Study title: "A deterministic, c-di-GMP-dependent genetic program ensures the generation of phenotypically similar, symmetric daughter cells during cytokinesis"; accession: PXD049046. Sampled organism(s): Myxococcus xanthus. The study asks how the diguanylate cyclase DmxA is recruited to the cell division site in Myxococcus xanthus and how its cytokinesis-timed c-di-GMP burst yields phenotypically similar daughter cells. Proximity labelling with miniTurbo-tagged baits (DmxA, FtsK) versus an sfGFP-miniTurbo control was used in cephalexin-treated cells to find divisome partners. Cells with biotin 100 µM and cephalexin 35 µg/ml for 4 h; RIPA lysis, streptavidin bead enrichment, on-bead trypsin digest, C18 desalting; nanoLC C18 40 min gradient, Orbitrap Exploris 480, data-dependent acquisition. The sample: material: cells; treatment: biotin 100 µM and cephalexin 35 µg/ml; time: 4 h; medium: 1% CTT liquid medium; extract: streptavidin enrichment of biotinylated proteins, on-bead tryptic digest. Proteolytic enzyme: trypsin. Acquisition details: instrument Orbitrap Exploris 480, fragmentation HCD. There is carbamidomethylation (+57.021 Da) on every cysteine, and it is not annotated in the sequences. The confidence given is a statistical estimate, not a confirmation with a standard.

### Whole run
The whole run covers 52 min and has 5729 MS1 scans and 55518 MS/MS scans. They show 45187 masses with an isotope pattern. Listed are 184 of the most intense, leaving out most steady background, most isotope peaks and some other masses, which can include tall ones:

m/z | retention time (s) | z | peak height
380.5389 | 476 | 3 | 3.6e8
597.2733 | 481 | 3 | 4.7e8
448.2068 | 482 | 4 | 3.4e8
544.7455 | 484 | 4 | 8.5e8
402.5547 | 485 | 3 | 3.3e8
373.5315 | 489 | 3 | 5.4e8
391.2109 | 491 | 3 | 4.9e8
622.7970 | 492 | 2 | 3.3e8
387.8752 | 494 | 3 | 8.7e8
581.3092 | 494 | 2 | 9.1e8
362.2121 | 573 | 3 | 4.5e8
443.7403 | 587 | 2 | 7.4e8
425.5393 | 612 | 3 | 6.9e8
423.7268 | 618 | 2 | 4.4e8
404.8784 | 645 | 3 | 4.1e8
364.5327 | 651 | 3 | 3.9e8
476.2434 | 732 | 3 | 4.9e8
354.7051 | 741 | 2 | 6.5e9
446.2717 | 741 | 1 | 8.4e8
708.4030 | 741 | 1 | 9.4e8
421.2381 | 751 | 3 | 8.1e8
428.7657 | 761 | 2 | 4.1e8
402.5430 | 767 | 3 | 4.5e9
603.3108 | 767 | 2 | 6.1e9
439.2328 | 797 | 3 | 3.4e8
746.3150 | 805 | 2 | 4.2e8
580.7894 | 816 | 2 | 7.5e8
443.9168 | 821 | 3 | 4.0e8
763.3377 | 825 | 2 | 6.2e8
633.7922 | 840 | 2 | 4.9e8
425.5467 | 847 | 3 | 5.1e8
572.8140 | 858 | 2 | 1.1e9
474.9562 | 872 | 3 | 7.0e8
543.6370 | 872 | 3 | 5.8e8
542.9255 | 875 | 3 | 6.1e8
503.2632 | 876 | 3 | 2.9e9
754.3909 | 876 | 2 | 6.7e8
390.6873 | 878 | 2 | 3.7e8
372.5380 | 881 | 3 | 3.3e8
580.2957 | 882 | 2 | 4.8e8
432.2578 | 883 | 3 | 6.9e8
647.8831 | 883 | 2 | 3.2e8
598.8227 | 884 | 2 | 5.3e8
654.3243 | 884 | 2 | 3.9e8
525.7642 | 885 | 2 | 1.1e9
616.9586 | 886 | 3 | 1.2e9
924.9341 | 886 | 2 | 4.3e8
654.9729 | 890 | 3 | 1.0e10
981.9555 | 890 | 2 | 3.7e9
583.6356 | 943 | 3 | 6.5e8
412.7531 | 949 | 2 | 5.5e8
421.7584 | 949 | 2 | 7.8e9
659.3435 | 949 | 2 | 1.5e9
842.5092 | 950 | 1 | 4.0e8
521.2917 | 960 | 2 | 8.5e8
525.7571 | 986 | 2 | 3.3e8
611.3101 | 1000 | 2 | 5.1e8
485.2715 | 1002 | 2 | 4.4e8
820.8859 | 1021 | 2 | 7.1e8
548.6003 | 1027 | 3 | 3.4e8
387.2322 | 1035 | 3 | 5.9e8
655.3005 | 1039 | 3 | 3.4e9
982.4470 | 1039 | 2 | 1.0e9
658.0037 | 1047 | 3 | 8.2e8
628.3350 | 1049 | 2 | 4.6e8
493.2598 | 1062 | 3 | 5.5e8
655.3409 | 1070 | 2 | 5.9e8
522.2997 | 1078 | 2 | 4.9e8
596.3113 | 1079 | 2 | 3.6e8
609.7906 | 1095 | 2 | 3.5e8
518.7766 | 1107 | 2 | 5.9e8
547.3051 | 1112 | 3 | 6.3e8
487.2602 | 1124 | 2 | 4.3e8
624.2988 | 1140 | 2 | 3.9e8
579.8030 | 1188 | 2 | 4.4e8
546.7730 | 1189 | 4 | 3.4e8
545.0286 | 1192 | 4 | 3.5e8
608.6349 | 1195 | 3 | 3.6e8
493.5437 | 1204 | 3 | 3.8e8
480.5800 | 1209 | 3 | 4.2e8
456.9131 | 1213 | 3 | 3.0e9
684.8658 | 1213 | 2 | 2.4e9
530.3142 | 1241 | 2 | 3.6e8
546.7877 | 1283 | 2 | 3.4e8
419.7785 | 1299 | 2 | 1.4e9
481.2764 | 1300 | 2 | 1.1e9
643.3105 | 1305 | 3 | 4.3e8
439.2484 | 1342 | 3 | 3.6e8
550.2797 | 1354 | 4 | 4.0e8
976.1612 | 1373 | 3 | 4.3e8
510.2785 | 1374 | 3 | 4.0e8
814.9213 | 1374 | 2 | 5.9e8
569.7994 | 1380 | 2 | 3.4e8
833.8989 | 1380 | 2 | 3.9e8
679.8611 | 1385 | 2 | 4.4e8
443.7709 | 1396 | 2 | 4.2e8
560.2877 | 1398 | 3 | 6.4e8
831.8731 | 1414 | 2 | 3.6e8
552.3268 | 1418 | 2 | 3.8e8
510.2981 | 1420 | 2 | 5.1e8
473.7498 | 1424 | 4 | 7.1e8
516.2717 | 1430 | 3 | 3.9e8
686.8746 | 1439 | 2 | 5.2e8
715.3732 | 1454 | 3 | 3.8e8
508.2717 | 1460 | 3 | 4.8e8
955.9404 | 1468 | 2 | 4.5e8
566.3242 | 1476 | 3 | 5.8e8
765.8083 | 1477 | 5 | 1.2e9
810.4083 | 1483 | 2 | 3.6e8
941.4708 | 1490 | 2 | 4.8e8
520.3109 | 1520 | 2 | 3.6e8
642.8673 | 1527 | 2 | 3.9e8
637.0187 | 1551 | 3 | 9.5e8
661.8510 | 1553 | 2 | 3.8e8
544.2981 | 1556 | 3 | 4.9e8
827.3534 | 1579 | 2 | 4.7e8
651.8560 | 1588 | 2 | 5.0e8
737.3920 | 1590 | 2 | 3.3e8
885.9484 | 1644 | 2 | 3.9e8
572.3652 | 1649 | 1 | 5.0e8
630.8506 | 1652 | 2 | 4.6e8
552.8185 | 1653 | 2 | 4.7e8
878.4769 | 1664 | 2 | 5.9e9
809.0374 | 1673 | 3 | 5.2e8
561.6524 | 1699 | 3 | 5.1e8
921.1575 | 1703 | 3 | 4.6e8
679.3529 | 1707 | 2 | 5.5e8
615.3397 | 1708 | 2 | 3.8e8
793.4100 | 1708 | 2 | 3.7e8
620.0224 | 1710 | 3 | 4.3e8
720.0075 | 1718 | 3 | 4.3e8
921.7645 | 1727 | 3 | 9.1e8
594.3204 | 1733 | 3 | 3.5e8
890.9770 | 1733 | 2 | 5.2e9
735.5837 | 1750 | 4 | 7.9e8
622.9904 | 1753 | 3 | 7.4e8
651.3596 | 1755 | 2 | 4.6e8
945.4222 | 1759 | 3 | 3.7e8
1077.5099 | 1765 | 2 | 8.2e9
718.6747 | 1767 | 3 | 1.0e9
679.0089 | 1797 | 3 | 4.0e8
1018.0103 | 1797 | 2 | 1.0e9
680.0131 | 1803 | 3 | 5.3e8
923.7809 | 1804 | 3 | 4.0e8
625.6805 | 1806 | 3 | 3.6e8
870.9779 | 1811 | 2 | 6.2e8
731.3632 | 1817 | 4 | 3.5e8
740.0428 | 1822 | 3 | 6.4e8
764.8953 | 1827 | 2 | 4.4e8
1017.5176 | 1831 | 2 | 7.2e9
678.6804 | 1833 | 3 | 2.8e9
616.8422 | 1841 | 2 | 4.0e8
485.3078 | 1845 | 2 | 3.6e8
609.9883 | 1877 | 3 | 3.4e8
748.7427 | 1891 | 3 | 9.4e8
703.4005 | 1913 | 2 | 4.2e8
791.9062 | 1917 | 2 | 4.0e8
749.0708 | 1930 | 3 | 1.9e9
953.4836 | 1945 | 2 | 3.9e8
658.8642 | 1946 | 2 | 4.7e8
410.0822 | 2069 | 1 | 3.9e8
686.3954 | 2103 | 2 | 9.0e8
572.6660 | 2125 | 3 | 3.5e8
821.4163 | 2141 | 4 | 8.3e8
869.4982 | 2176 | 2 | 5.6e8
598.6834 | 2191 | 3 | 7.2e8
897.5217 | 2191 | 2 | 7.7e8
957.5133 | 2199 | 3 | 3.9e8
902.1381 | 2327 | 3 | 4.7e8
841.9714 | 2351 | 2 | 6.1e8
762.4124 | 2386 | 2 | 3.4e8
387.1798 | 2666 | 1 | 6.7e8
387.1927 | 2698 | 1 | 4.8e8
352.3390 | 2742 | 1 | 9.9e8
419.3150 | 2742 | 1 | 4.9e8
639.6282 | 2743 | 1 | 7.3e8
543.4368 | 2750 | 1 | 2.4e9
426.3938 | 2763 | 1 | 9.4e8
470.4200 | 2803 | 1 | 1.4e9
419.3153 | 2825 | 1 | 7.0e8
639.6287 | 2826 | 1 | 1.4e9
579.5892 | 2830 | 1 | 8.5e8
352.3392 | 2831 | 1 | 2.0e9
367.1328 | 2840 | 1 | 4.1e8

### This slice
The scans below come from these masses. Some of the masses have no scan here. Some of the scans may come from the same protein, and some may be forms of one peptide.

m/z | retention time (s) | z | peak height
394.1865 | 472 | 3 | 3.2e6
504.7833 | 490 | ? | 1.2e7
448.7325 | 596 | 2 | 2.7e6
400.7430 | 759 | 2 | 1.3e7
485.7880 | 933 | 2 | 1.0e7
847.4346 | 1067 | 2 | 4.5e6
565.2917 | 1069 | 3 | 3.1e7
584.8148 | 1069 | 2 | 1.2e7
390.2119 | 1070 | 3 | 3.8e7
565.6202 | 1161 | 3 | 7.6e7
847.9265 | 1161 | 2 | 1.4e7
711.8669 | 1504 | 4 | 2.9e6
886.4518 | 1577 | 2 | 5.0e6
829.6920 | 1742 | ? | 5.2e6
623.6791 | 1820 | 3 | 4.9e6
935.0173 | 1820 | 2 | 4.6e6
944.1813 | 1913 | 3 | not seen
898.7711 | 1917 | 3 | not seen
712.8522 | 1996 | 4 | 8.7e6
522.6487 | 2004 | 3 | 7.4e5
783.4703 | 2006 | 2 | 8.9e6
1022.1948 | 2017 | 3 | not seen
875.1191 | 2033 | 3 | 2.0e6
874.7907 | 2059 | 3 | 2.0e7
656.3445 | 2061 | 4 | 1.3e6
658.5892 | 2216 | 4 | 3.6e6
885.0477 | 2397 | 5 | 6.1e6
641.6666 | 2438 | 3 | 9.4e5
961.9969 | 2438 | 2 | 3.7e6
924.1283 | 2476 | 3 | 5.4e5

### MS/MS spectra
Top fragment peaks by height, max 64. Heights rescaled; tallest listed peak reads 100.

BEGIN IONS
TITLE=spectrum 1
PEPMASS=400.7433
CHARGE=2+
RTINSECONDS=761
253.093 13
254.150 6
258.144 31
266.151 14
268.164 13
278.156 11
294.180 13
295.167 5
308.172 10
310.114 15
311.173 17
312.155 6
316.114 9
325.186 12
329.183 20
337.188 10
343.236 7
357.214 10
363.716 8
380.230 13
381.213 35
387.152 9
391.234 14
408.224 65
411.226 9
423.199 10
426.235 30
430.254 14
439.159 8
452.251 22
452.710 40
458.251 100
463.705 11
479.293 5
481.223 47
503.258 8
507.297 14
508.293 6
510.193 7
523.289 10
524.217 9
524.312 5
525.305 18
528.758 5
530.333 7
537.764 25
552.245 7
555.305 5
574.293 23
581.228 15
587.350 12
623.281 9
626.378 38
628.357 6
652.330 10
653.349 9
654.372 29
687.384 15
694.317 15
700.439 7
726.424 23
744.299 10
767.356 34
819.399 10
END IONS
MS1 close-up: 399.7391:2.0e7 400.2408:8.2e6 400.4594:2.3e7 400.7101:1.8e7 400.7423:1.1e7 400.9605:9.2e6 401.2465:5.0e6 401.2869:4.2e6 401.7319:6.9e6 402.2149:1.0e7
Putative peptide: RGPFPVK (0.80)
Assignments:
* 458.251 = b4
* 626.378 = a6
* 654.372 = b6
* 430.254 = a4
* 294.180 = y5^2
* 587.350 = y5
* 278.156 = b5^2
* 343.236 = y3
* 555.305 = b5
Apparently also in the isolation window: EKPAVLGHDEAAYAK, 4+, precursor 400.46. Ions: b2 258.144, y3 381.213, b4 426.235, y4 452.251, y5 523.289, b5 525.305, y6 652.330, y7 767.356

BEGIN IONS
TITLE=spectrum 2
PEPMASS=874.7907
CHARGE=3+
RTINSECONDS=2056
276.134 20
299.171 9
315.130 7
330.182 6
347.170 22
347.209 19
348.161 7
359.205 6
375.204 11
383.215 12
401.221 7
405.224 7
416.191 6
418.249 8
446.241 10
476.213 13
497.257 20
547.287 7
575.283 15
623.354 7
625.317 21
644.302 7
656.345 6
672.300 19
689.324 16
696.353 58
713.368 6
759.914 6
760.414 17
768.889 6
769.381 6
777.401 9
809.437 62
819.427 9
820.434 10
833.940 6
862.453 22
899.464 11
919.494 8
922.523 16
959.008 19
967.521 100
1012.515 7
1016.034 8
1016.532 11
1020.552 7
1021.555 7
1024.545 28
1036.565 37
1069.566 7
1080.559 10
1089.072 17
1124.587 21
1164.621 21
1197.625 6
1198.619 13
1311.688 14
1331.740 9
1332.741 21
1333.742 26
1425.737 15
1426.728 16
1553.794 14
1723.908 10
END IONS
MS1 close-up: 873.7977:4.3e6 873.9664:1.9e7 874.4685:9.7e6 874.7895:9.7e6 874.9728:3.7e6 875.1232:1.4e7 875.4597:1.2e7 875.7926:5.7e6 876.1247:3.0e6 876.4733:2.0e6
Putative peptide: VGAFAENPLGLQNFQNIIAQNHAR (0.99)
Assignments:
* 967.521 = y17^2
* 809.437 = y7
* 696.353 = y6
* 1036.565 = y9
* 1024.545 = y18^2
* 862.453 = y15^2
* 347.170 = internal GAFA
* 1164.621 = y10
* 625.317 = y5
* 1124.587 = y20^2
* 497.257 = y4
* 276.134 = internal FQ
* 672.300 = b7-NH3
* 959.008 = y17-NH3^2
* 347.209 = a4
* 1089.072 = y19^2
* 922.523 = y8
* 1426.728 = y12+i
* 689.324 = b7
* 1425.737 = y12
* 575.283 = b6
* 1553.794 = y13
* 1311.688 = prec^2
* 383.215 = y3
* 899.464 = b9
* 1016.532 = y18-NH3^2+i
* 375.204 = b4
* 446.241 = b5
* 1080.559 = y19-NH3^2
* 1723.908 = y15
* 299.171 = internal GLQ
* 777.401 = y13^2
* 1016.034 = y18-NH3^2
* 623.354 = internal PLGLQN
* 405.224 = y7^2
* 547.287 = a6
* 315.130 = internal AEN
* 1069.566 = b11
* 833.940 = y14^2
* 1197.625 = b12
* 713.368 = y12^2
* 768.889 = y13-NH3^2
* 656.345 = y11^2

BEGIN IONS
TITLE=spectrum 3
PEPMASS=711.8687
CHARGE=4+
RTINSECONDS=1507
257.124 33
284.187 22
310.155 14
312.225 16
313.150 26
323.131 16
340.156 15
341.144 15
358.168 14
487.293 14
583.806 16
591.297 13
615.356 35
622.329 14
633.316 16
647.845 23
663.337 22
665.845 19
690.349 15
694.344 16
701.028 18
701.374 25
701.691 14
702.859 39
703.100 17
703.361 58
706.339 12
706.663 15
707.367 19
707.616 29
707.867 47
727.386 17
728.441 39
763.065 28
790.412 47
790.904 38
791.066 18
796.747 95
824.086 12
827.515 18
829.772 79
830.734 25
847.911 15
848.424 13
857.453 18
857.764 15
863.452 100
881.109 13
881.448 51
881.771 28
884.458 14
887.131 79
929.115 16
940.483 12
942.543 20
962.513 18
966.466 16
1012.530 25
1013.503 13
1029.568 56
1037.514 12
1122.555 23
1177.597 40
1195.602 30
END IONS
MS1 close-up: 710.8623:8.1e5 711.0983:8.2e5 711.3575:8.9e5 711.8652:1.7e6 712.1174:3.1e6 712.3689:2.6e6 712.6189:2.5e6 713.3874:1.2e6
Putative peptide: ANATVTWLHRN(deam)GVEAGHSDVLQQAIR (0.95)
Assignments:
* 863.452 = y23^3
* 796.747 = y21^3
* 829.772 = y22^3
* 887.131 = y24^3
* 703.361 = y13-H2O^2
* 1029.568 = y9
* 790.412 = y15^2
* 707.867 = prec-NH3^4+i
* 702.859 = b13-NH3^2
* 728.441 = y6
* 615.356 = y5
* 257.124 = b3
* 707.616 = prec-NH3^4
* 763.065 = y20^3
* 1012.530 = y9-NH3
* 647.845 = y12^2
* 663.337 = y18^3
* 942.543 = y8
* 707.367 = prec-H2O^4
* 827.515 = y7
* 857.453 = b8
* 701.028 = y19^3
* 633.316 = b11^2
* 583.806 = y10^2
* 847.911 = y16^2
* 341.144 = b4-NH3
* 340.156 = b4-H2O
* 358.168 = b4
* 487.293 = y4
* 706.339 = b20^3

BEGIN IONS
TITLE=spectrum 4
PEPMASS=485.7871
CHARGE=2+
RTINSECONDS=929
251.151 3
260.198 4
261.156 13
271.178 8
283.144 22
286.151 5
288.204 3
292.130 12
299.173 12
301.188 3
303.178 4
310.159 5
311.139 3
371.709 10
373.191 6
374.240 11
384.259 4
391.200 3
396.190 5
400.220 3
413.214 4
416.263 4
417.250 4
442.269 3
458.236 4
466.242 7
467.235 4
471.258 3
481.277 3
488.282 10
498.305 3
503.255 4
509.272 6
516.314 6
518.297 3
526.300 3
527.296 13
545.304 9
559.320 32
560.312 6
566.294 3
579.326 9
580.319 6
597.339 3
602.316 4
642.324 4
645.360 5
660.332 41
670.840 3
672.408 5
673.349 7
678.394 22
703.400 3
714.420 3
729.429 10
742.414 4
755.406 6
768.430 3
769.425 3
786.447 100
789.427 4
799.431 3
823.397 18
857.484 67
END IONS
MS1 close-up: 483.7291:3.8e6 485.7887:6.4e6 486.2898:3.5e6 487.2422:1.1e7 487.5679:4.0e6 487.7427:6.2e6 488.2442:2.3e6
Putative peptide: IAGGIANIGGK (0.99)
Assignments:
* 786.447 = y9
* 857.484 = y10
* 559.320 = y6
* 261.156 = y3
* 299.173 = b4
* 374.240 = y4
* 488.282 = y5
* 729.429 = y8
* 579.326 = b7-H2O
* 271.178 = a4
* 672.408 = y7
* 769.425 = y9-NH3
* 597.339 = b7
* 471.258 = y5-NH3
Apparently also in the isolation window: FYDELQR, 2+, precursor 485.73. Ions: y2 303.178, b2 311.139, y3 416.263, y4 545.304, y5 660.332, y6 823.397

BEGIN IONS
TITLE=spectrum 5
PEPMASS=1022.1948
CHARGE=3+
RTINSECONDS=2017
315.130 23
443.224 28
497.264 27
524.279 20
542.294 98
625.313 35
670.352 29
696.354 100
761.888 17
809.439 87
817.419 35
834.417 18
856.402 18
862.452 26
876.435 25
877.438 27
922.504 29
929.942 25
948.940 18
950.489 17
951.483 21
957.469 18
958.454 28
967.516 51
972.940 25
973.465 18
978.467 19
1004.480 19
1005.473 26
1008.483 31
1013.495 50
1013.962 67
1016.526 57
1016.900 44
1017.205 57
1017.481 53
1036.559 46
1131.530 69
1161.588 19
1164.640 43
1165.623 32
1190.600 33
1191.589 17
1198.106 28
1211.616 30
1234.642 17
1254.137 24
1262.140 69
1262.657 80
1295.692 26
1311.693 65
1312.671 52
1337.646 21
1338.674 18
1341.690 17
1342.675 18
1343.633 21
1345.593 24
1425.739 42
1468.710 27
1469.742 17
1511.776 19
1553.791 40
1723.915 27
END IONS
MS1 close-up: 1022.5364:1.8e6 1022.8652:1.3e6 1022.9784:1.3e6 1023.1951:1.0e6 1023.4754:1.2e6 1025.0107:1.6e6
Relative to scan 2, this peptide measures about 442.21 Da heavier. The peaks in common include that scan's y8, y9, y10, y12, y13, y15, y15^2 and y17^2. Moved by the same mass: that scan's b4 to 817.419 (b9 here), b6 to 1017.481 (b11 here), b7 to 1131.530 (b12 here), b9 to 1341.690 (b14 here), b11 to 1511.776 (b16 here).
Putative peptide: GAADKVGAFAENPLGLQNFQNIIAQNHAR (0.99)
Assignments:
* 696.354 = y6
* 542.294 = b6
* 809.439 = y7
* 1131.530 = b12
* 1262.140 = y23^2
* 1311.693 = y11
* 1016.526 = prec-NH3^3
* 1017.481 = b11
* 967.516 = y17^2
* 1036.559 = y9
* 1164.640 = y10
* 1425.739 = y12
* 1553.791 = y13
* 817.419 = b9
* 625.313 = y5
* 1211.616 = b24-H2O^2
* 922.504 = y8
* 670.352 = b8
* 443.224 = b5
* 1198.106 = y21^2
* 497.264 = y4
* 1723.915 = y15
* 877.438 = b18^2
* 862.452 = y15^2
* 315.130 = b4
* 524.279 = b6-H2O
* 1511.776 = b16
* 1341.690 = b14

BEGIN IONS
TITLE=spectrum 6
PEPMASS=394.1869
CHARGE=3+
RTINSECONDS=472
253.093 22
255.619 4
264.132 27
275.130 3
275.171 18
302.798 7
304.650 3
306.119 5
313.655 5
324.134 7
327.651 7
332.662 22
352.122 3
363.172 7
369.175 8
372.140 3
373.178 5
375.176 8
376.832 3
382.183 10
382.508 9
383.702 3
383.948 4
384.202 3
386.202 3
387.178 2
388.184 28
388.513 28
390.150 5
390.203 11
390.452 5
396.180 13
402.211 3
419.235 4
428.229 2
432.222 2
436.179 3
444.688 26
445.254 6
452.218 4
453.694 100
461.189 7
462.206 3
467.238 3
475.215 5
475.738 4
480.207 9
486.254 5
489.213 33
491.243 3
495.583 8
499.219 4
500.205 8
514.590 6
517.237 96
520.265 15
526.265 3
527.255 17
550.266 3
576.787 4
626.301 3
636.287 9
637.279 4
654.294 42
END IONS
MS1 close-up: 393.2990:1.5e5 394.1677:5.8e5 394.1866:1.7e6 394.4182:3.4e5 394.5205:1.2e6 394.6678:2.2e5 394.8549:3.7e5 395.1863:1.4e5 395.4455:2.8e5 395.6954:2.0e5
Putative peptide: RGTSDHHDAKG (0.99)
Assignments:
* 453.694 = b8^2
* 517.237 = b5
* 654.294 = b6
* 489.213 = b9^2
* 388.513 = prec-NH3^3
* 388.184 = prec-H2O^3
* 264.132 = y5^2
* 444.688 = b8-H2O^2
* 332.662 = y6^2
* 253.093 = internal DH
* 275.171 = y3
* 527.255 = y5
* 396.180 = b7^2
* 636.287 = b6-H2O
* 480.207 = b9-H2O^2
* 500.205 = b5-NH3
* 327.651 = b6^2
* 461.189 = internal HHDA
* 390.150 = internal DHH
* 255.619 = y5-NH3^2
* 402.211 = b4
* 626.301 = a6
* 384.202 = b4-H2O
* 387.178 = b7-H2O^2

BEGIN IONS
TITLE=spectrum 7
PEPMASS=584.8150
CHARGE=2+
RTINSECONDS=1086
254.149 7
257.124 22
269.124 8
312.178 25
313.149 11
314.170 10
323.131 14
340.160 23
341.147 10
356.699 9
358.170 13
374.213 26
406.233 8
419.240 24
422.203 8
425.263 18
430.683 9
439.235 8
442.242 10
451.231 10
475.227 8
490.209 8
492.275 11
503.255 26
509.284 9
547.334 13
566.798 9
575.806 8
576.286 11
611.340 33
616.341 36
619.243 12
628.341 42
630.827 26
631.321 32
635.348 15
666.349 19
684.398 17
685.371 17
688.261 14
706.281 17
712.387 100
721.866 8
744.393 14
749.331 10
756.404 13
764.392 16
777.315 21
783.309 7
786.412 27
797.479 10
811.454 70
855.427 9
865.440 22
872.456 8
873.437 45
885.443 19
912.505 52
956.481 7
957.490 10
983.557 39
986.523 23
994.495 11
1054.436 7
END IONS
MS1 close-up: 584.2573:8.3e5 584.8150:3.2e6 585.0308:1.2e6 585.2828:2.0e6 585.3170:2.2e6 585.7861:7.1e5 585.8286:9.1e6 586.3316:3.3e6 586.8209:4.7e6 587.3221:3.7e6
Putative peptide: ANATVTWLHR (0.99)
Assignments:
* 712.387 = y5
* 811.454 = y6
* 912.505 = y7
* 611.340 = y4
* 312.178 = y2
* 340.160 = b4-H2O
* 257.124 = b3
* 425.263 = y3
* 358.170 = b4
* 492.275 = y8^2
* 341.147 = b4-NH3
* 356.699 = y5^2
* 575.806 = prec-H2O^2
* 406.233 = y6^2
* 439.235 = b5-H2O

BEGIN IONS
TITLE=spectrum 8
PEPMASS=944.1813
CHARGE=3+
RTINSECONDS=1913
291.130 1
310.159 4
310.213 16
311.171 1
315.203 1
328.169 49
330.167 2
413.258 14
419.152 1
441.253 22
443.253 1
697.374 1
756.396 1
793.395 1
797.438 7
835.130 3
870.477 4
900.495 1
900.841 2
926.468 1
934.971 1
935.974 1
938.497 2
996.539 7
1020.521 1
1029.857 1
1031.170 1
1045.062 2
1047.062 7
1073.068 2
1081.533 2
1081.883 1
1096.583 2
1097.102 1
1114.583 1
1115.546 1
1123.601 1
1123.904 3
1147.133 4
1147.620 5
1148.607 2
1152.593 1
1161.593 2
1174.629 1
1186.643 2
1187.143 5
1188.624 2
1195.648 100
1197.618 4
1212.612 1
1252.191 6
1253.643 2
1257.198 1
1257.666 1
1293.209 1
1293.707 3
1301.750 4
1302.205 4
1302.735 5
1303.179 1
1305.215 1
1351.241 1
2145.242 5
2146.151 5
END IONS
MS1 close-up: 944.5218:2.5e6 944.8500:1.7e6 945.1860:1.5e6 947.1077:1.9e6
Putative peptide: MPVIPTVTPTGLVLKEGERK(bio)PDAR (0.20); MPVIPTVTPTGLVLK(bio)EGERKPDAR (0.15)
Assignments (first sequence):
* 1195.648 = y20^2
* 328.169 = b3
* 441.253 = b4
* 310.213 = internal PVI
* 413.258 = a4
* 996.539 = y16^2
* 1047.062 = y17^2
* 1252.191 = y21^2
* 1187.143 = y20-H2O^2+i
* 310.159 = b3-H2O
* 835.130 = y21^3
* 1293.707 = b22^2+i
* 1186.643 = y20-H2O^2
* 1293.209 = b22^2

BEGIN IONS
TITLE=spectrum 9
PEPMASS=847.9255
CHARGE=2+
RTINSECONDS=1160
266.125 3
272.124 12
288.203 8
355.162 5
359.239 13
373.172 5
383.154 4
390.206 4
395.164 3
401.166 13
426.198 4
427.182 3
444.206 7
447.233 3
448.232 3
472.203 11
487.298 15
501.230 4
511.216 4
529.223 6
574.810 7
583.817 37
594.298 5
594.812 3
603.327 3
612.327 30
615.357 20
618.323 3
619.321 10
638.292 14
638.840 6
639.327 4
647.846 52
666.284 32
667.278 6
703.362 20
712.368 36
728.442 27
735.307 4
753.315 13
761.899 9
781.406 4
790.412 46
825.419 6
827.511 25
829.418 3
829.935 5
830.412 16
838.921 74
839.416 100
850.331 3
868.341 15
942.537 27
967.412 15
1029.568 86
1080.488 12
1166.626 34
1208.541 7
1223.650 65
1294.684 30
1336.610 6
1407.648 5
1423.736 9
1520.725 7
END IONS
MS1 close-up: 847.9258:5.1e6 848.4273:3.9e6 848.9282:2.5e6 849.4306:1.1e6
Compared with scan 3, the neutral mass is about 1149.61 Da lighter. Recurring here: that scan's y5, y6, y7, y8, y9, y10^2, y12^2 and y15^2.
Putative peptide: N(deam)GVEAGHSDVLQQAIR (0.99)
Assignments:
* 839.416 = prec-NH3^2
* 1029.568 = y9
* 838.921 = prec-H2O^2
* 1223.650 = y11
* 647.846 = y12^2
* 790.412 = y15^2
* 583.817 = y10^2
* 712.368 = y13^2
* 1166.626 = y10
* 666.284 = b7
* 612.327 = y11^2
* 1294.684 = y12
* 728.442 = y6
* 942.537 = y8
* 827.511 = y7
* 615.357 = y5
* 703.362 = y13-H2O^2
* 487.298 = y4
* 967.412 = b10
* 868.341 = b9
* 638.292 = a7
* 359.239 = y3
* 401.166 = b4
* 753.315 = b8
* 272.124 = b3
* 1080.488 = b11
* 472.203 = b5
* 761.899 = y14^2
* 1423.736 = y13
* 288.203 = y2
* 444.206 = a5
* 1520.725 = b15
* 574.810 = y10-H2O^2
* 1336.610 = b13
* 529.223 = b6
* 638.840 = y12-H2O^2
* 1407.648 = b14
* 373.172 = a4
* 781.406 = y15-H2O^2
* 735.307 = b8-H2O
* 639.327 = y12-NH3^2
* 511.216 = b6-H2O
* 383.154 = b4-H2O
* 501.230 = a6
* 603.327 = y11-H2O^2
* 266.125 = internal AGH
* 850.331 = b9-H2O
* 395.164 = internal EAGH

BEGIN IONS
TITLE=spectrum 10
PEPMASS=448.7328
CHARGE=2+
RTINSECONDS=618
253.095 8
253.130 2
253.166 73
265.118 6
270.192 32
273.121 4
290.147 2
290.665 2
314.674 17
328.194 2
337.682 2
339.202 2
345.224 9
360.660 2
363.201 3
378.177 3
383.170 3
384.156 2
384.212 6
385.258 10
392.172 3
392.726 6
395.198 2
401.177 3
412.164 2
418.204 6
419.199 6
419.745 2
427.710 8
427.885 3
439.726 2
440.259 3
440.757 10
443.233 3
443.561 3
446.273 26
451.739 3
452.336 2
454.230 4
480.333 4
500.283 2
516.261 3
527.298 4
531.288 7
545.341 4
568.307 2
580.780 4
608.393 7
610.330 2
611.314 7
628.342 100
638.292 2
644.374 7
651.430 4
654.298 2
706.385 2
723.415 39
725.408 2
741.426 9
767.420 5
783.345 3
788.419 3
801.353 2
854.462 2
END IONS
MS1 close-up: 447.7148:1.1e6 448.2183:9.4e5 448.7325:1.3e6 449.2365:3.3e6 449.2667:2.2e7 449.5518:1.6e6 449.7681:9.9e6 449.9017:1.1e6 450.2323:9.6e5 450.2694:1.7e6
Putative peptide: DHLINER (0.90)
Assignments:
* 253.095 = b2
* 644.374 = y5
* 531.288 = y4
* 418.204 = y3
* 401.177 = y3-NH3
* 439.726 = prec-H2O^2

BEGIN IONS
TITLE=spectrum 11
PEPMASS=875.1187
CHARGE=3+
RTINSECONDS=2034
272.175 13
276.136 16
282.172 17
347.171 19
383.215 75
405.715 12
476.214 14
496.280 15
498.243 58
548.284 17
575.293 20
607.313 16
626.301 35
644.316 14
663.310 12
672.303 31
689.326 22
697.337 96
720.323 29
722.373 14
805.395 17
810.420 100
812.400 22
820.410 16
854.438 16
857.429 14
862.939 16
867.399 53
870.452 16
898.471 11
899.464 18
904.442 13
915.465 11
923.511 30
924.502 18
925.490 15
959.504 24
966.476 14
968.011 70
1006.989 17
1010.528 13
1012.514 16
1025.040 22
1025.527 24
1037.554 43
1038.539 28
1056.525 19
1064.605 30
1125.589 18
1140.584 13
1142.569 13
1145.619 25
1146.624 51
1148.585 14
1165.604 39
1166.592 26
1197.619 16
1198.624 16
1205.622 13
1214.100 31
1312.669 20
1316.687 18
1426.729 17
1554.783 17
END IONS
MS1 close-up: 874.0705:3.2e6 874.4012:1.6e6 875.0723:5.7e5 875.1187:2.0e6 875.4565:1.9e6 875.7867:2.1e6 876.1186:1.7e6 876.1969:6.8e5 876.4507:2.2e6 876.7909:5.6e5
Compared with scan 2, the neutral mass is about 0.98 Da heavier. Shared peaks include scan 2's b6, b7, b9, b12 and y3. Shifted by that mass, divided by the ion's charge: that scan's y4 to 498.243, y5 to 626.301, y6 to 697.337, y7 to 810.420, y7^2 to 405.715.
Putative peptide: VGAFAENPLGLQNFQNIIAQN(deam)HAR (0.98)
Assignments:
* 810.420 = y7
* 697.337 = y6
* 383.215 = y3
* 968.011 = y17^2
* 498.243 = y4
* 1037.554 = y9
* 1165.604 = y10
* 626.301 = y5
* 672.303 = b7-NH3
* 923.511 = y8
* 959.504 = y17-NH3^2
* 689.326 = b7
* 1025.040 = y18^2
* 575.293 = b6
* 1312.669 = y11
* 347.171 = internal GAFA
* 899.464 = b9
* 1426.729 = y12
* 1554.783 = y13
* 1198.624 = y21^2
* 276.136 = internal FQ
* 862.939 = y15^2
* 854.438 = y15-NH3^2
* 1197.619 = b12
* 1148.585 = y10-NH3
* 405.715 = y7^2

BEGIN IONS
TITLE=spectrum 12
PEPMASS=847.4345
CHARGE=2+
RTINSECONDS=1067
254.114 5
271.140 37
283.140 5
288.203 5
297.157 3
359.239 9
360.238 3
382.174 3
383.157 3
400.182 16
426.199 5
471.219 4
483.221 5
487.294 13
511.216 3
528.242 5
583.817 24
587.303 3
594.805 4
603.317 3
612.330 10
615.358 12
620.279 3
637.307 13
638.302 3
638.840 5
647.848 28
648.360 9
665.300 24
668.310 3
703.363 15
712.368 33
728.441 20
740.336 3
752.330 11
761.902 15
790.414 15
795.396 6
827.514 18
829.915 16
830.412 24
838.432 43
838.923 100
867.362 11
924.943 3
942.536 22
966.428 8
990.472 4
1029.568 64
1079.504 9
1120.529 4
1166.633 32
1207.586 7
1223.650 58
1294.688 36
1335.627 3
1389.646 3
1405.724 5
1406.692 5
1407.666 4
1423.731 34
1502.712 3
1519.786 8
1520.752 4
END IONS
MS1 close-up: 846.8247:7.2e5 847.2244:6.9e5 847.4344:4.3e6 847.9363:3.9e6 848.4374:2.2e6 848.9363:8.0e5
Against scan 9, the neutral mass is about 0.98 Da lighter. Shared peaks include scan 9's y11, y11^2, y12, y12^2, y13, y13^2, y14^2 and y15^2. Moved by the same mass: that scan's b3 to 271.140, b4 to 400.182, b5 to 471.219, b6 to 528.242, b7 to 665.300.
Putative peptide: NGVEAGHSDVLQQAIR (0.99)
Assignments:
* 838.923 = prec-NH3^2
* 1029.568 = y9
* 1223.650 = y11
* 838.432 = prec-H2O^2
* 271.140 = b3
* 1294.688 = y12
* 1423.731 = y13
* 712.368 = y13^2
* 1166.633 = y10
* 647.848 = y12^2
* 583.817 = y10^2
* 665.300 = b7
* 942.536 = y8
* 728.441 = y6
* 827.514 = y7
* 400.182 = b4
* 761.902 = y14^2
* 703.363 = y13-H2O^2
* 790.414 = y15^2
* 487.294 = y4
* 637.307 = a7
* 615.358 = y5
* 752.330 = b8
* 867.362 = b9
* 612.330 = y11^2
* 359.239 = y3
* 1079.504 = b11
* 966.428 = b10
* 528.242 = b6
* 254.114 = b3-NH3
* 1405.724 = y13-H2O
* 638.840 = y12-H2O^2
* 288.203 = y2
* 471.219 = b5
* 1335.627 = b13
* 383.157 = b4-NH3
* 603.317 = y11-H2O^2
* 1502.712 = b15-NH3
* 382.174 = b4-H2O
* 1389.646 = b14-NH3
* 511.216 = b6-NH3

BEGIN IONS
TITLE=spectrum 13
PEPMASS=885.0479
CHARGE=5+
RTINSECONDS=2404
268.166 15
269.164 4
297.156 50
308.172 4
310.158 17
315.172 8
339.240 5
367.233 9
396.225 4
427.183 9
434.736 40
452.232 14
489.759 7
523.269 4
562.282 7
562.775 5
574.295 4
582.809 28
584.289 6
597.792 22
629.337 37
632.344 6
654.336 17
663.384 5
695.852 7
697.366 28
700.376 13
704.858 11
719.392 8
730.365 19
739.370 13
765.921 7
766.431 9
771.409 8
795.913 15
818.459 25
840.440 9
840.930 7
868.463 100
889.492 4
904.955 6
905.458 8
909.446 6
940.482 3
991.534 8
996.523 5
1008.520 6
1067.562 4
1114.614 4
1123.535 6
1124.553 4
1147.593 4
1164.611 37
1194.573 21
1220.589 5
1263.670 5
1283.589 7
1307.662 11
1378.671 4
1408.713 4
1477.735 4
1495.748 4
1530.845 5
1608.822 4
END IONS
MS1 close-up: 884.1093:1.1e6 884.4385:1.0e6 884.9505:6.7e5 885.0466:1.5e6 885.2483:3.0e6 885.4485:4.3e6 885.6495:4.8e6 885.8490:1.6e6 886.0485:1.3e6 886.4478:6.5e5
Putative peptide: no peptide assigned

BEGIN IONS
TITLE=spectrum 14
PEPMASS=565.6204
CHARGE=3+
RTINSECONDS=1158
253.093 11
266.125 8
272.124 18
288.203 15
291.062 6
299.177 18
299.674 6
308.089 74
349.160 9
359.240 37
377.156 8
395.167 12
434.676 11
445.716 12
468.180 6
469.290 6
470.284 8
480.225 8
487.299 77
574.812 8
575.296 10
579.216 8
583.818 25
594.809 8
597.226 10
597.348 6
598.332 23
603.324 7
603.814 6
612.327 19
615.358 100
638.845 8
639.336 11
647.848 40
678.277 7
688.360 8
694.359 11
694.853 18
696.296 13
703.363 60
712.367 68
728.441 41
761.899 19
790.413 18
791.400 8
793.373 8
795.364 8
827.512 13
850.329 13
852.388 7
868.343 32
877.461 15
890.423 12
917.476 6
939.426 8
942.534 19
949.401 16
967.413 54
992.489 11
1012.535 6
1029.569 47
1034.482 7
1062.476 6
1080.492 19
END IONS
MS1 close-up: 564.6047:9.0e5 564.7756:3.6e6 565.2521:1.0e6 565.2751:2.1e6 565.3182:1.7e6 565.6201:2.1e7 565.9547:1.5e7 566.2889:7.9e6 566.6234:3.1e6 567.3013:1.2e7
The same neutral mass as scan 9, at another charge and at about the same time. The peaks in common include that scan's y8, y9, y10^2, y11^2, y12^2, y13^2, y14^2 and y15^2.
Putative peptide: N(deam)GVEAGHSDVLQQAIR (0.99)
Assignments:
* 615.358 = y5
* 487.299 = y4
* 712.367 = y13^2
* 703.363 = y13-H2O^2
* 967.413 = b10
* 1029.569 = y9
* 728.441 = y6
* 647.848 = y12^2
* 359.240 = y3
* 868.343 = b9
* 583.818 = y10^2
* 598.332 = y5-NH3
* 1080.492 = b11
* 612.327 = y11^2
* 942.534 = y8
* 761.899 = y14^2
* 272.124 = b3
* 790.413 = y15^2
* 949.401 = b10-H2O
* 288.203 = y2
* 850.329 = b9-H2O
* 827.512 = y7
* 395.167 = internal EAGH
* 639.336 = y12-NH3^2
* 434.676 = b9^2
* 574.812 = y10-H2O^2
* 266.125 = internal AGH
* 638.845 = y12-H2O^2
* 603.324 = y11-H2O^2
* 603.814 = y11-NH3^2
* 469.290 = y4-H2O
* 1062.476 = b11-H2O
* 1012.535 = y9-NH3

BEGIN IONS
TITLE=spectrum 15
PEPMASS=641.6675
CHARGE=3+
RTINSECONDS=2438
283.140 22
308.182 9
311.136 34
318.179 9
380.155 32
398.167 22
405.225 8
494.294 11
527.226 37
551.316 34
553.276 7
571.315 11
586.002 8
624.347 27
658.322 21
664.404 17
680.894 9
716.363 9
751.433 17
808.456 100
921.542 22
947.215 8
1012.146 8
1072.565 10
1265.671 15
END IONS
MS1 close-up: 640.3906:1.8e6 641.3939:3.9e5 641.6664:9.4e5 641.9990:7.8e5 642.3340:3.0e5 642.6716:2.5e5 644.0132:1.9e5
Putative peptide: (pyro)-QGAASFLGEGTLGSLGFLSK (0.90)
Assignments:
* 808.456 = y8
* 527.226 = b6-H2O
* 311.136 = b4
* 551.316 = y5
* 380.155 = b5-H2O
* 921.542 = y9
* 398.167 = b5
* 283.140 = a4
* 658.322 = b7
* 664.404 = y6
* 751.433 = y7
* 1265.671 = y13
* 494.294 = y4
* 318.179 = internal FLG

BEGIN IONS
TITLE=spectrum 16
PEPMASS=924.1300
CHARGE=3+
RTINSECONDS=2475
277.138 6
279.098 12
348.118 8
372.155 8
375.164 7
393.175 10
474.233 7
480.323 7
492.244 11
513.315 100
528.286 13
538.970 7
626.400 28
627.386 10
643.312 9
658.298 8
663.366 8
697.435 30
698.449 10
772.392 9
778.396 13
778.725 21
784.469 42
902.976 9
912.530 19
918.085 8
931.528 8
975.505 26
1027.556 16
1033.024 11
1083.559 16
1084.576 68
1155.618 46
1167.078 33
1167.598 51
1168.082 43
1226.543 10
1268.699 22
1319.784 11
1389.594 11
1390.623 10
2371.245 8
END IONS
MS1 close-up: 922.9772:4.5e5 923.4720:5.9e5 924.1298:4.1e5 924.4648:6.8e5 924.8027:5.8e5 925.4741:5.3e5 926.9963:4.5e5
Putative peptide: GSTFVAQDFSWYLLAGDQSALPAIGR (0.99)
Assignments:
* 513.315 = y5
* 1084.576 = y11
* 1155.618 = y12
* 784.469 = y8
* 697.435 = y7
* 626.400 = y6
* 1268.699 = y13
* 912.530 = y9
* 1027.556 = y10
* 1389.594 = b12
* 492.244 = b5
* 393.175 = b4
* 1226.543 = b11
* 372.155 = internal AGDQ
* 474.233 = b5-H2O
* 375.164 = b4-H2O

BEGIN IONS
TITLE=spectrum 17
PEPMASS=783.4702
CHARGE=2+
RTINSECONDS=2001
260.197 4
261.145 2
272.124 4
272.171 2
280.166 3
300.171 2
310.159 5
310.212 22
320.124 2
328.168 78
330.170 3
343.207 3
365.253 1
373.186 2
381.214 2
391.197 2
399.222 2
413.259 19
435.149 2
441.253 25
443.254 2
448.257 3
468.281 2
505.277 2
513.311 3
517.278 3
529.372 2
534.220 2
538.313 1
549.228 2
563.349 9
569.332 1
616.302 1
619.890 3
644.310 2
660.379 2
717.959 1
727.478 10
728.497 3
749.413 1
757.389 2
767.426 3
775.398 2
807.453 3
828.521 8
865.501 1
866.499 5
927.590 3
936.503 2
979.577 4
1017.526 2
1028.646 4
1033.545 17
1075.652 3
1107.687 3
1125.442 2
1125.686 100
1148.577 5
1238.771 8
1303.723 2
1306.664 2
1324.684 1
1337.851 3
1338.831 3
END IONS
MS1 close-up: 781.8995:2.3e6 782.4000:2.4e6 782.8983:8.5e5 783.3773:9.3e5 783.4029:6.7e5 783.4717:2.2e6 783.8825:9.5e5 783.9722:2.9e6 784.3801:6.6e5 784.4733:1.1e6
Putative peptide: MPVIPTVTPTGLVLK (0.99)
Assignments:
* 1125.686 = y11
* 328.168 = b3
* 441.253 = b4
* 310.212 = internal PVI
* 413.259 = a4
* 727.478 = y7
* 563.349 = y11^2
* 1238.771 = y12
* 828.521 = y8
* 310.159 = b3-H2O
* 1028.646 = y10
* 260.197 = y2
* 1337.851 = y13
* 1107.687 = y11-H2O
* 619.890 = y12^2
* 927.590 = y9
* 399.222 = internal PTVT
* 468.281 = internal PTGLV
* 300.171 = a3
* 529.372 = y5
* 717.959 = y14^2
* 538.313 = b5

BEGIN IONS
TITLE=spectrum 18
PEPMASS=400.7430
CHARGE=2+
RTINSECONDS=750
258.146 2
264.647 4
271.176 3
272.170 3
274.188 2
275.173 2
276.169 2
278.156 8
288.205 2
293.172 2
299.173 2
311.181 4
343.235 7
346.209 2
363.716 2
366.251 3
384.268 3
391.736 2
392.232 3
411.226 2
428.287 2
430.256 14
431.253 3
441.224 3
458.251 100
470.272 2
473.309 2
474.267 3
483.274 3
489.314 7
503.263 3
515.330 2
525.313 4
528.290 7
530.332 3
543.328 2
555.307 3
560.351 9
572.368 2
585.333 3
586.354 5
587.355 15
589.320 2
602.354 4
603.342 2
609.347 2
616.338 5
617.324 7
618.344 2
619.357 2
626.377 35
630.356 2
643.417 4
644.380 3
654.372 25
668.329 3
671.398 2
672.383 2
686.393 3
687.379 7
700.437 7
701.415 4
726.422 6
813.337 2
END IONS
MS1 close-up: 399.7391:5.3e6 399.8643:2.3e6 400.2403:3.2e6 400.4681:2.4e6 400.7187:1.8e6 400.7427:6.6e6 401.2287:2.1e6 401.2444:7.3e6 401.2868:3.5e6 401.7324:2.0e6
Putative peptide: RGPFPVK (0.99)
Assignments:
* 458.251 = b4
* 626.377 = a6
* 654.372 = b6
* 587.355 = y5
* 430.256 = a4
* 278.156 = b5^2
* 343.235 = y3
* 311.181 = b3
* 644.380 = y6
* 441.224 = b4-NH3
* 555.307 = b5
* 392.232 = prec-NH3^2
* 293.172 = b3-H2O
* 391.736 = prec-H2O^2

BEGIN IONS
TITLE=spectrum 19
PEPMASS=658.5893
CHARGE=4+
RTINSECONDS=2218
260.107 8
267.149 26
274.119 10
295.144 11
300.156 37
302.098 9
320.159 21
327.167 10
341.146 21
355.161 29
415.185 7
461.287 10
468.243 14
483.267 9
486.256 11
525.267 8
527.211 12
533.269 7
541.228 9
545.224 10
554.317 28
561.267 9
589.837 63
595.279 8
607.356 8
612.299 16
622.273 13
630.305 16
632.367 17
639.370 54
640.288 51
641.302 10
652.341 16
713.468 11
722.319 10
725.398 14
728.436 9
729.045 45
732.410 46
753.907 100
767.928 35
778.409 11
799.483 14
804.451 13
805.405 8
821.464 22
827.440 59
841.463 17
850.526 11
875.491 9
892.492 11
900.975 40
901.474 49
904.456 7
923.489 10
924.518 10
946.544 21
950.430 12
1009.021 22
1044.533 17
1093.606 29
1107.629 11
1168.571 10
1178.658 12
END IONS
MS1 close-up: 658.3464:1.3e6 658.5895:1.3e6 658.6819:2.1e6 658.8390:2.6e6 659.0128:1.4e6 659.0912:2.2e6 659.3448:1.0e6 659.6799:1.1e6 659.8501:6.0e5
Putative peptide: GLEFPAGDYFAWVAGEAHTVRPIK (0.99)
Assignments:
* 589.837 = y11^2
* 639.370 = y12^2
* 732.410 = y13^2
* 729.045 = y20^3
* 300.156 = b3
* 767.928 = y14^2
* 554.317 = y10^2
* 1009.021 = y18^2
* 341.146 = internal PAGD
* 1044.533 = y19^2
* 841.463 = y15^2
* 1178.658 = y11
* 950.430 = b9
* 850.526 = y7
* 1107.629 = y10
* 713.468 = y6
* 461.287 = y8^2

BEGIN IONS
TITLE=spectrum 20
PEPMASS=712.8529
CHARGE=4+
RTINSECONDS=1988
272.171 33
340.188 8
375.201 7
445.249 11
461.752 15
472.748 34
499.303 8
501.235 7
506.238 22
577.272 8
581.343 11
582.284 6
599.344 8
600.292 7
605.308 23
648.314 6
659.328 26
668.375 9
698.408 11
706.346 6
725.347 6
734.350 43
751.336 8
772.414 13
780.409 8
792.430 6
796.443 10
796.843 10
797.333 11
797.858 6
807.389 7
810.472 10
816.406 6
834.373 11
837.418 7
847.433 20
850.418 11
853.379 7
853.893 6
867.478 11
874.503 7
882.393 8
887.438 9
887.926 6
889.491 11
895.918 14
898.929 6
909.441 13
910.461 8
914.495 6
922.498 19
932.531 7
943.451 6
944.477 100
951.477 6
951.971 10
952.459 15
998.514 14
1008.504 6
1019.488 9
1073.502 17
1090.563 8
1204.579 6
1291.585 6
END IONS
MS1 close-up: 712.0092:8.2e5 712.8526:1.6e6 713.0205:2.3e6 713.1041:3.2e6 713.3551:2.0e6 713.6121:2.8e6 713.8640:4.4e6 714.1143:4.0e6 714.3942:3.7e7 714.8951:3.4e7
Putative peptide: VVPHAFEEPKYFEGCLPIEVMAER with an M+1 precursor (0.90)
Assignments:
* 944.477 = y8
* 734.350 = y6
* 472.748 = y8^2
* 605.308 = y5
* 506.238 = y4
* 847.433 = y7
* 952.459 = b16^2
* 895.918 = b15^2
* 909.441 = b8
* 340.188 = internal PIE
* 780.409 = b7
* 375.201 = y3
* 600.292 = y10-H2O^2
* 807.389 = b14-NH3^2
* 943.451 = b16-H2O^2
Apparently also in the isolation window: IIVTDGVFSMEGDICNLPR, 3+, precursor 712.68. Ions: y2 272.171, y4 499.303, b6 599.344, y5 659.328, b7 698.408, y6 772.414, y7 887.438, y9 1073.502, y11 1291.585

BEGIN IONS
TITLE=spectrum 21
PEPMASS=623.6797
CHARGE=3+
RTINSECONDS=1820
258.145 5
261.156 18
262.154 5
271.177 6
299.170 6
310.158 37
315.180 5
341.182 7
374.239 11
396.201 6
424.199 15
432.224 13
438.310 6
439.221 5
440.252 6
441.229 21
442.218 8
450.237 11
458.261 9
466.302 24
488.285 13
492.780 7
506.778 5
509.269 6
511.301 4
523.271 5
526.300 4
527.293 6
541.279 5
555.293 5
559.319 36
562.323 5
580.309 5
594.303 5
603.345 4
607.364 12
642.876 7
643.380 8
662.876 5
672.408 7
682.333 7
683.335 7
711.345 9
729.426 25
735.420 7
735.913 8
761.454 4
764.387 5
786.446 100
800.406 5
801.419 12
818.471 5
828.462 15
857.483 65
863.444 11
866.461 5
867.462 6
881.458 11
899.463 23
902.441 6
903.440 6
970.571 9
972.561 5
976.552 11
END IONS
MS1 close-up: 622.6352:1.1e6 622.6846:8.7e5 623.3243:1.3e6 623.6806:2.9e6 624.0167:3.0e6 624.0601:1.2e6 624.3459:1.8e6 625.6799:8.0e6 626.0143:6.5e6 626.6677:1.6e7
Against scan 4, the neutral mass is about 898.46 Da heavier. The peaks in common include that scan's y3, y4, y5, y6, y7, y8, y9 and y10.
Putative peptide: VASTVSK(bio)IAGGIANIGGK (0.90)
Assignments:
* 786.446 = y9
* 857.483 = y10
* 559.319 = y6
* 729.426 = y8
* 899.463 = b7
* 441.229 = b7-H2O^2
* 261.156 = y3
* 488.285 = y5
* 881.458 = b7-H2O
* 450.237 = b7^2
* 374.239 = y4
* 970.571 = y11
* 458.261 = b5
* 341.182 = b4-H2O
* 672.408 = y7
* 440.252 = b5-H2O
* 299.170 = internal IAN
* 555.293 = internal SK(bio)I
* 523.271 = internal VSK(bio)-H2O
* 506.778 = b8^2
* 662.876 = y12^2
* 541.279 = internal VSK(bio)
* 258.145 = b3

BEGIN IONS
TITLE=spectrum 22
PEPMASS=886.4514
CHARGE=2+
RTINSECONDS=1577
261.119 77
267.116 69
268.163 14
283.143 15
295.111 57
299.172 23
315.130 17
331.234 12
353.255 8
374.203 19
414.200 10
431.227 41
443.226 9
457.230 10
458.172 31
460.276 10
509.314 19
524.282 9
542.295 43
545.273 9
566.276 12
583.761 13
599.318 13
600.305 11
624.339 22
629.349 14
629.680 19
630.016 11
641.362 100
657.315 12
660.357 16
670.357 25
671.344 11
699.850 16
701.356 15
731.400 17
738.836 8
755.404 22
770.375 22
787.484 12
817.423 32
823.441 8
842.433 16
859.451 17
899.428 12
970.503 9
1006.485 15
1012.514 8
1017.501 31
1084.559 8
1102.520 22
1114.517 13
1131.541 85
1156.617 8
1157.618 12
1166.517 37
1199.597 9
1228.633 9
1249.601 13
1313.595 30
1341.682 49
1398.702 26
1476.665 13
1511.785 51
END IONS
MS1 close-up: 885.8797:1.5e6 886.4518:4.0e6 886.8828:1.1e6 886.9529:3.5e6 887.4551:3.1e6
Against scan 5, the neutral mass is about 1292.67 Da lighter. Recurring here: that scan's b5, b6, b8, b9, b11, b12, b14 and b16. Moved by the same mass: that scan's y13 to 261.119 (y2 here).
Putative peptide: GAADKVGAFAENPLGLQN (0.99)
Assignments:
* 641.362 = y6
* 1131.541 = b12
* 261.119 = y2
* 1511.785 = b16
* 1341.682 = b14
* 542.295 = b6
* 431.227 = y4
* 817.423 = b9
* 1017.501 = b11
* 1398.702 = b15
* 670.357 = b8
* 299.172 = internal GLQ
* 624.339 = y6-NH3
* 755.404 = y7
* 374.203 = y3
* 315.130 = b4
* 699.850 = b15^2
* 599.318 = b7
* 1114.517 = b12-NH3
* 566.276 = b12^2
* 671.344 = b14^2
* 414.200 = y4-NH3
* 443.226 = b5
* 524.282 = b6-H2O

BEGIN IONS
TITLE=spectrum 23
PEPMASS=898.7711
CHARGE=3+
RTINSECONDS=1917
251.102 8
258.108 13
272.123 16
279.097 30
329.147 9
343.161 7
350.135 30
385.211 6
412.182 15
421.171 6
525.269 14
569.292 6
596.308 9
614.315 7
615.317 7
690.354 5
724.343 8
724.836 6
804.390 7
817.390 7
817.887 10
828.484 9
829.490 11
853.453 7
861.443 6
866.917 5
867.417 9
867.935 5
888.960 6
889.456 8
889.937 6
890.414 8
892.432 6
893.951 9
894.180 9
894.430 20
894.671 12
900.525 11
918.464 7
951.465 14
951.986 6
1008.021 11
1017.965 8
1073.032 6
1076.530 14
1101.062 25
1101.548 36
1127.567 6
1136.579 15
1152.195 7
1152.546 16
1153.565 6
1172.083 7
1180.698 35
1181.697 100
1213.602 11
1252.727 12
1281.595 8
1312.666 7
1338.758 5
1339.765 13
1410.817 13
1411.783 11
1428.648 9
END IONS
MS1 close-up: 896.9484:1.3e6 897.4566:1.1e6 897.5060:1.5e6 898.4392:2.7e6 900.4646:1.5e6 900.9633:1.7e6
Putative peptide: YDAAAGELDIDFVVHGTGPATTWASK with an M+2 precursor (0.90)
Assignments:
* 350.135 = b3
* 279.097 = b2
* 1101.062 = y21^2
* 1136.579 = y22^2
* 951.465 = y18^2
* 1076.530 = y11
* 258.108 = internal DAA
* 1008.021 = y19^2
* 1213.602 = y12
* 329.147 = internal DAAA
* 893.951 = y17^2
* 251.102 = a2
* 918.464 = y9
* 1172.083 = y23^2
* 1312.666 = y13
* 892.432 = prec-NH3^3
* 421.171 = b4
* 861.443 = y8
* 1127.567 = y22-H2O^2

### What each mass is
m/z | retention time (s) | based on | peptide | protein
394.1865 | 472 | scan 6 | RGTSDHHDAKG | Iron-chelator utilization protein (Q1D697)
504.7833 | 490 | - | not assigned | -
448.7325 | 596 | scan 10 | DHLINER | Iron-chelator utilization protein (Q1D697)
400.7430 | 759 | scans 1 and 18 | RGPFPVK | Iron-chelator utilization protein (Q1D697)
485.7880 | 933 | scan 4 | IAGGIANIGGK | Uncharacterized protein (A0AAE6KWK9)
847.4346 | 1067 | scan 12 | NGVEAGHSDVLQQAIR | Iron-chelator utilization protein (Q1D697)
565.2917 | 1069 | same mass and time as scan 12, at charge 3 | NGVEAGHSDVLQQAIR | Iron-chelator utilization protein (Q1D697)
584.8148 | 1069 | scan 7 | ANATVTWLHR | Iron-chelator utilization protein (Q1D697)
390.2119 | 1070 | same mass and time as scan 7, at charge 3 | ANATVTWLHR | Iron-chelator utilization protein (Q1D697)
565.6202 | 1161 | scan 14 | N(deam)GVEAGHSDVLQQAIR | Iron-chelator utilization protein (Q1D697)
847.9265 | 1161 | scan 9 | N(deam)GVEAGHSDVLQQAIR | Iron-chelator utilization protein (Q1D697)
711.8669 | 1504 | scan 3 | ANATVTWLHRN(deam)GVEAGHSDVLQQAIR | Iron-chelator utilization protein (Q1D697)
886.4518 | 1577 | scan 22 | GAADKVGAFAENPLGLQN | Uncharacterized protein (A0AAE6KWK9)
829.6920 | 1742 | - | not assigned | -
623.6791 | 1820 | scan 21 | VASTVSK(bio)IAGGIANIGGK | Uncharacterized protein (A0AAE6KWK9)
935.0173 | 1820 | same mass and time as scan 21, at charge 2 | VASTVSK(bio)IAGGIANIGGK | Uncharacterized protein (A0AAE6KWK9)
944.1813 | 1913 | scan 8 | MPVIPTVTPTGLVLKEGERK(bio)PDAR (only a guess) | Iron-chelator utilization protein (Q1D697), if the peptide is right
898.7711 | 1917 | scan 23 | YDAAAGELDIDFVVHGTGPATTWASK with an M+2 precursor | Iron-chelator utilization protein (Q1D697)
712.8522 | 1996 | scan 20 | VVPHAFEEPKYFEGCLPIEVMAER with an M+1 precursor | trmFO
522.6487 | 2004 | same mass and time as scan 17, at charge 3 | MPVIPTVTPTGLVLK | Iron-chelator utilization protein (Q1D697)
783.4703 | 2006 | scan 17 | MPVIPTVTPTGLVLK | Iron-chelator utilization protein (Q1D697)
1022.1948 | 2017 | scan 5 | GAADKVGAFAENPLGLQNFQNIIAQNHAR | Uncharacterized protein (A0AAE6KWK9)
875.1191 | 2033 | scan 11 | VGAFAENPLGLQNFQNIIAQN(deam)HAR | Uncharacterized protein (A0AAE6KWK9)
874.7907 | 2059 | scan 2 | VGAFAENPLGLQNFQNIIAQNHAR | Uncharacterized protein (A0AAE6KWK9)
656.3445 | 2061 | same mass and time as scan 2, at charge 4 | VGAFAENPLGLQNFQNIIAQNHAR | Uncharacterized protein (A0AAE6KWK9)
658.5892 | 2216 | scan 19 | GLEFPAGDYFAWVAGEAHTVRPIK | Iron-chelator utilization protein (Q1D697)
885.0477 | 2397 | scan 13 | not assigned | -
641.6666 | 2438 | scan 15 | (pyro)-QGAASFLGEGTLGSLGFLSK | Uncharacterized protein (A0AAE6KWK9)
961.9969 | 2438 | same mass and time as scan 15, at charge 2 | (pyro)-QGAASFLGEGTLGSLGFLSK | Uncharacterized protein (A0AAE6KWK9)
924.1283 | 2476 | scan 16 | GSTFVAQDFSWYLLAGDQSALPAIGR | Iron-chelator utilization protein (Q1D697)

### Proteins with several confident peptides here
- Scans 2, 4, 5, 11, 15, 21 and 22: 6 peptides of Uncharacterized protein (BHS09_37015, A0AAE6KWK9). These scans cover residues 14-31, 75-94 and 111-139 of its 142 residues.
- Scans 3, 6, 7, 9, 10, 12, 14, 16, 17, 18, 19 and 23: 10 peptides of Iron-chelator utilization protein (MXAN_3639, Q1D697). These scans cover residues 11-17, 66-80, 96-121, 135-160, 190-246 and 261-271 of its 271 residues. Scans 1 and 8 may belong here too.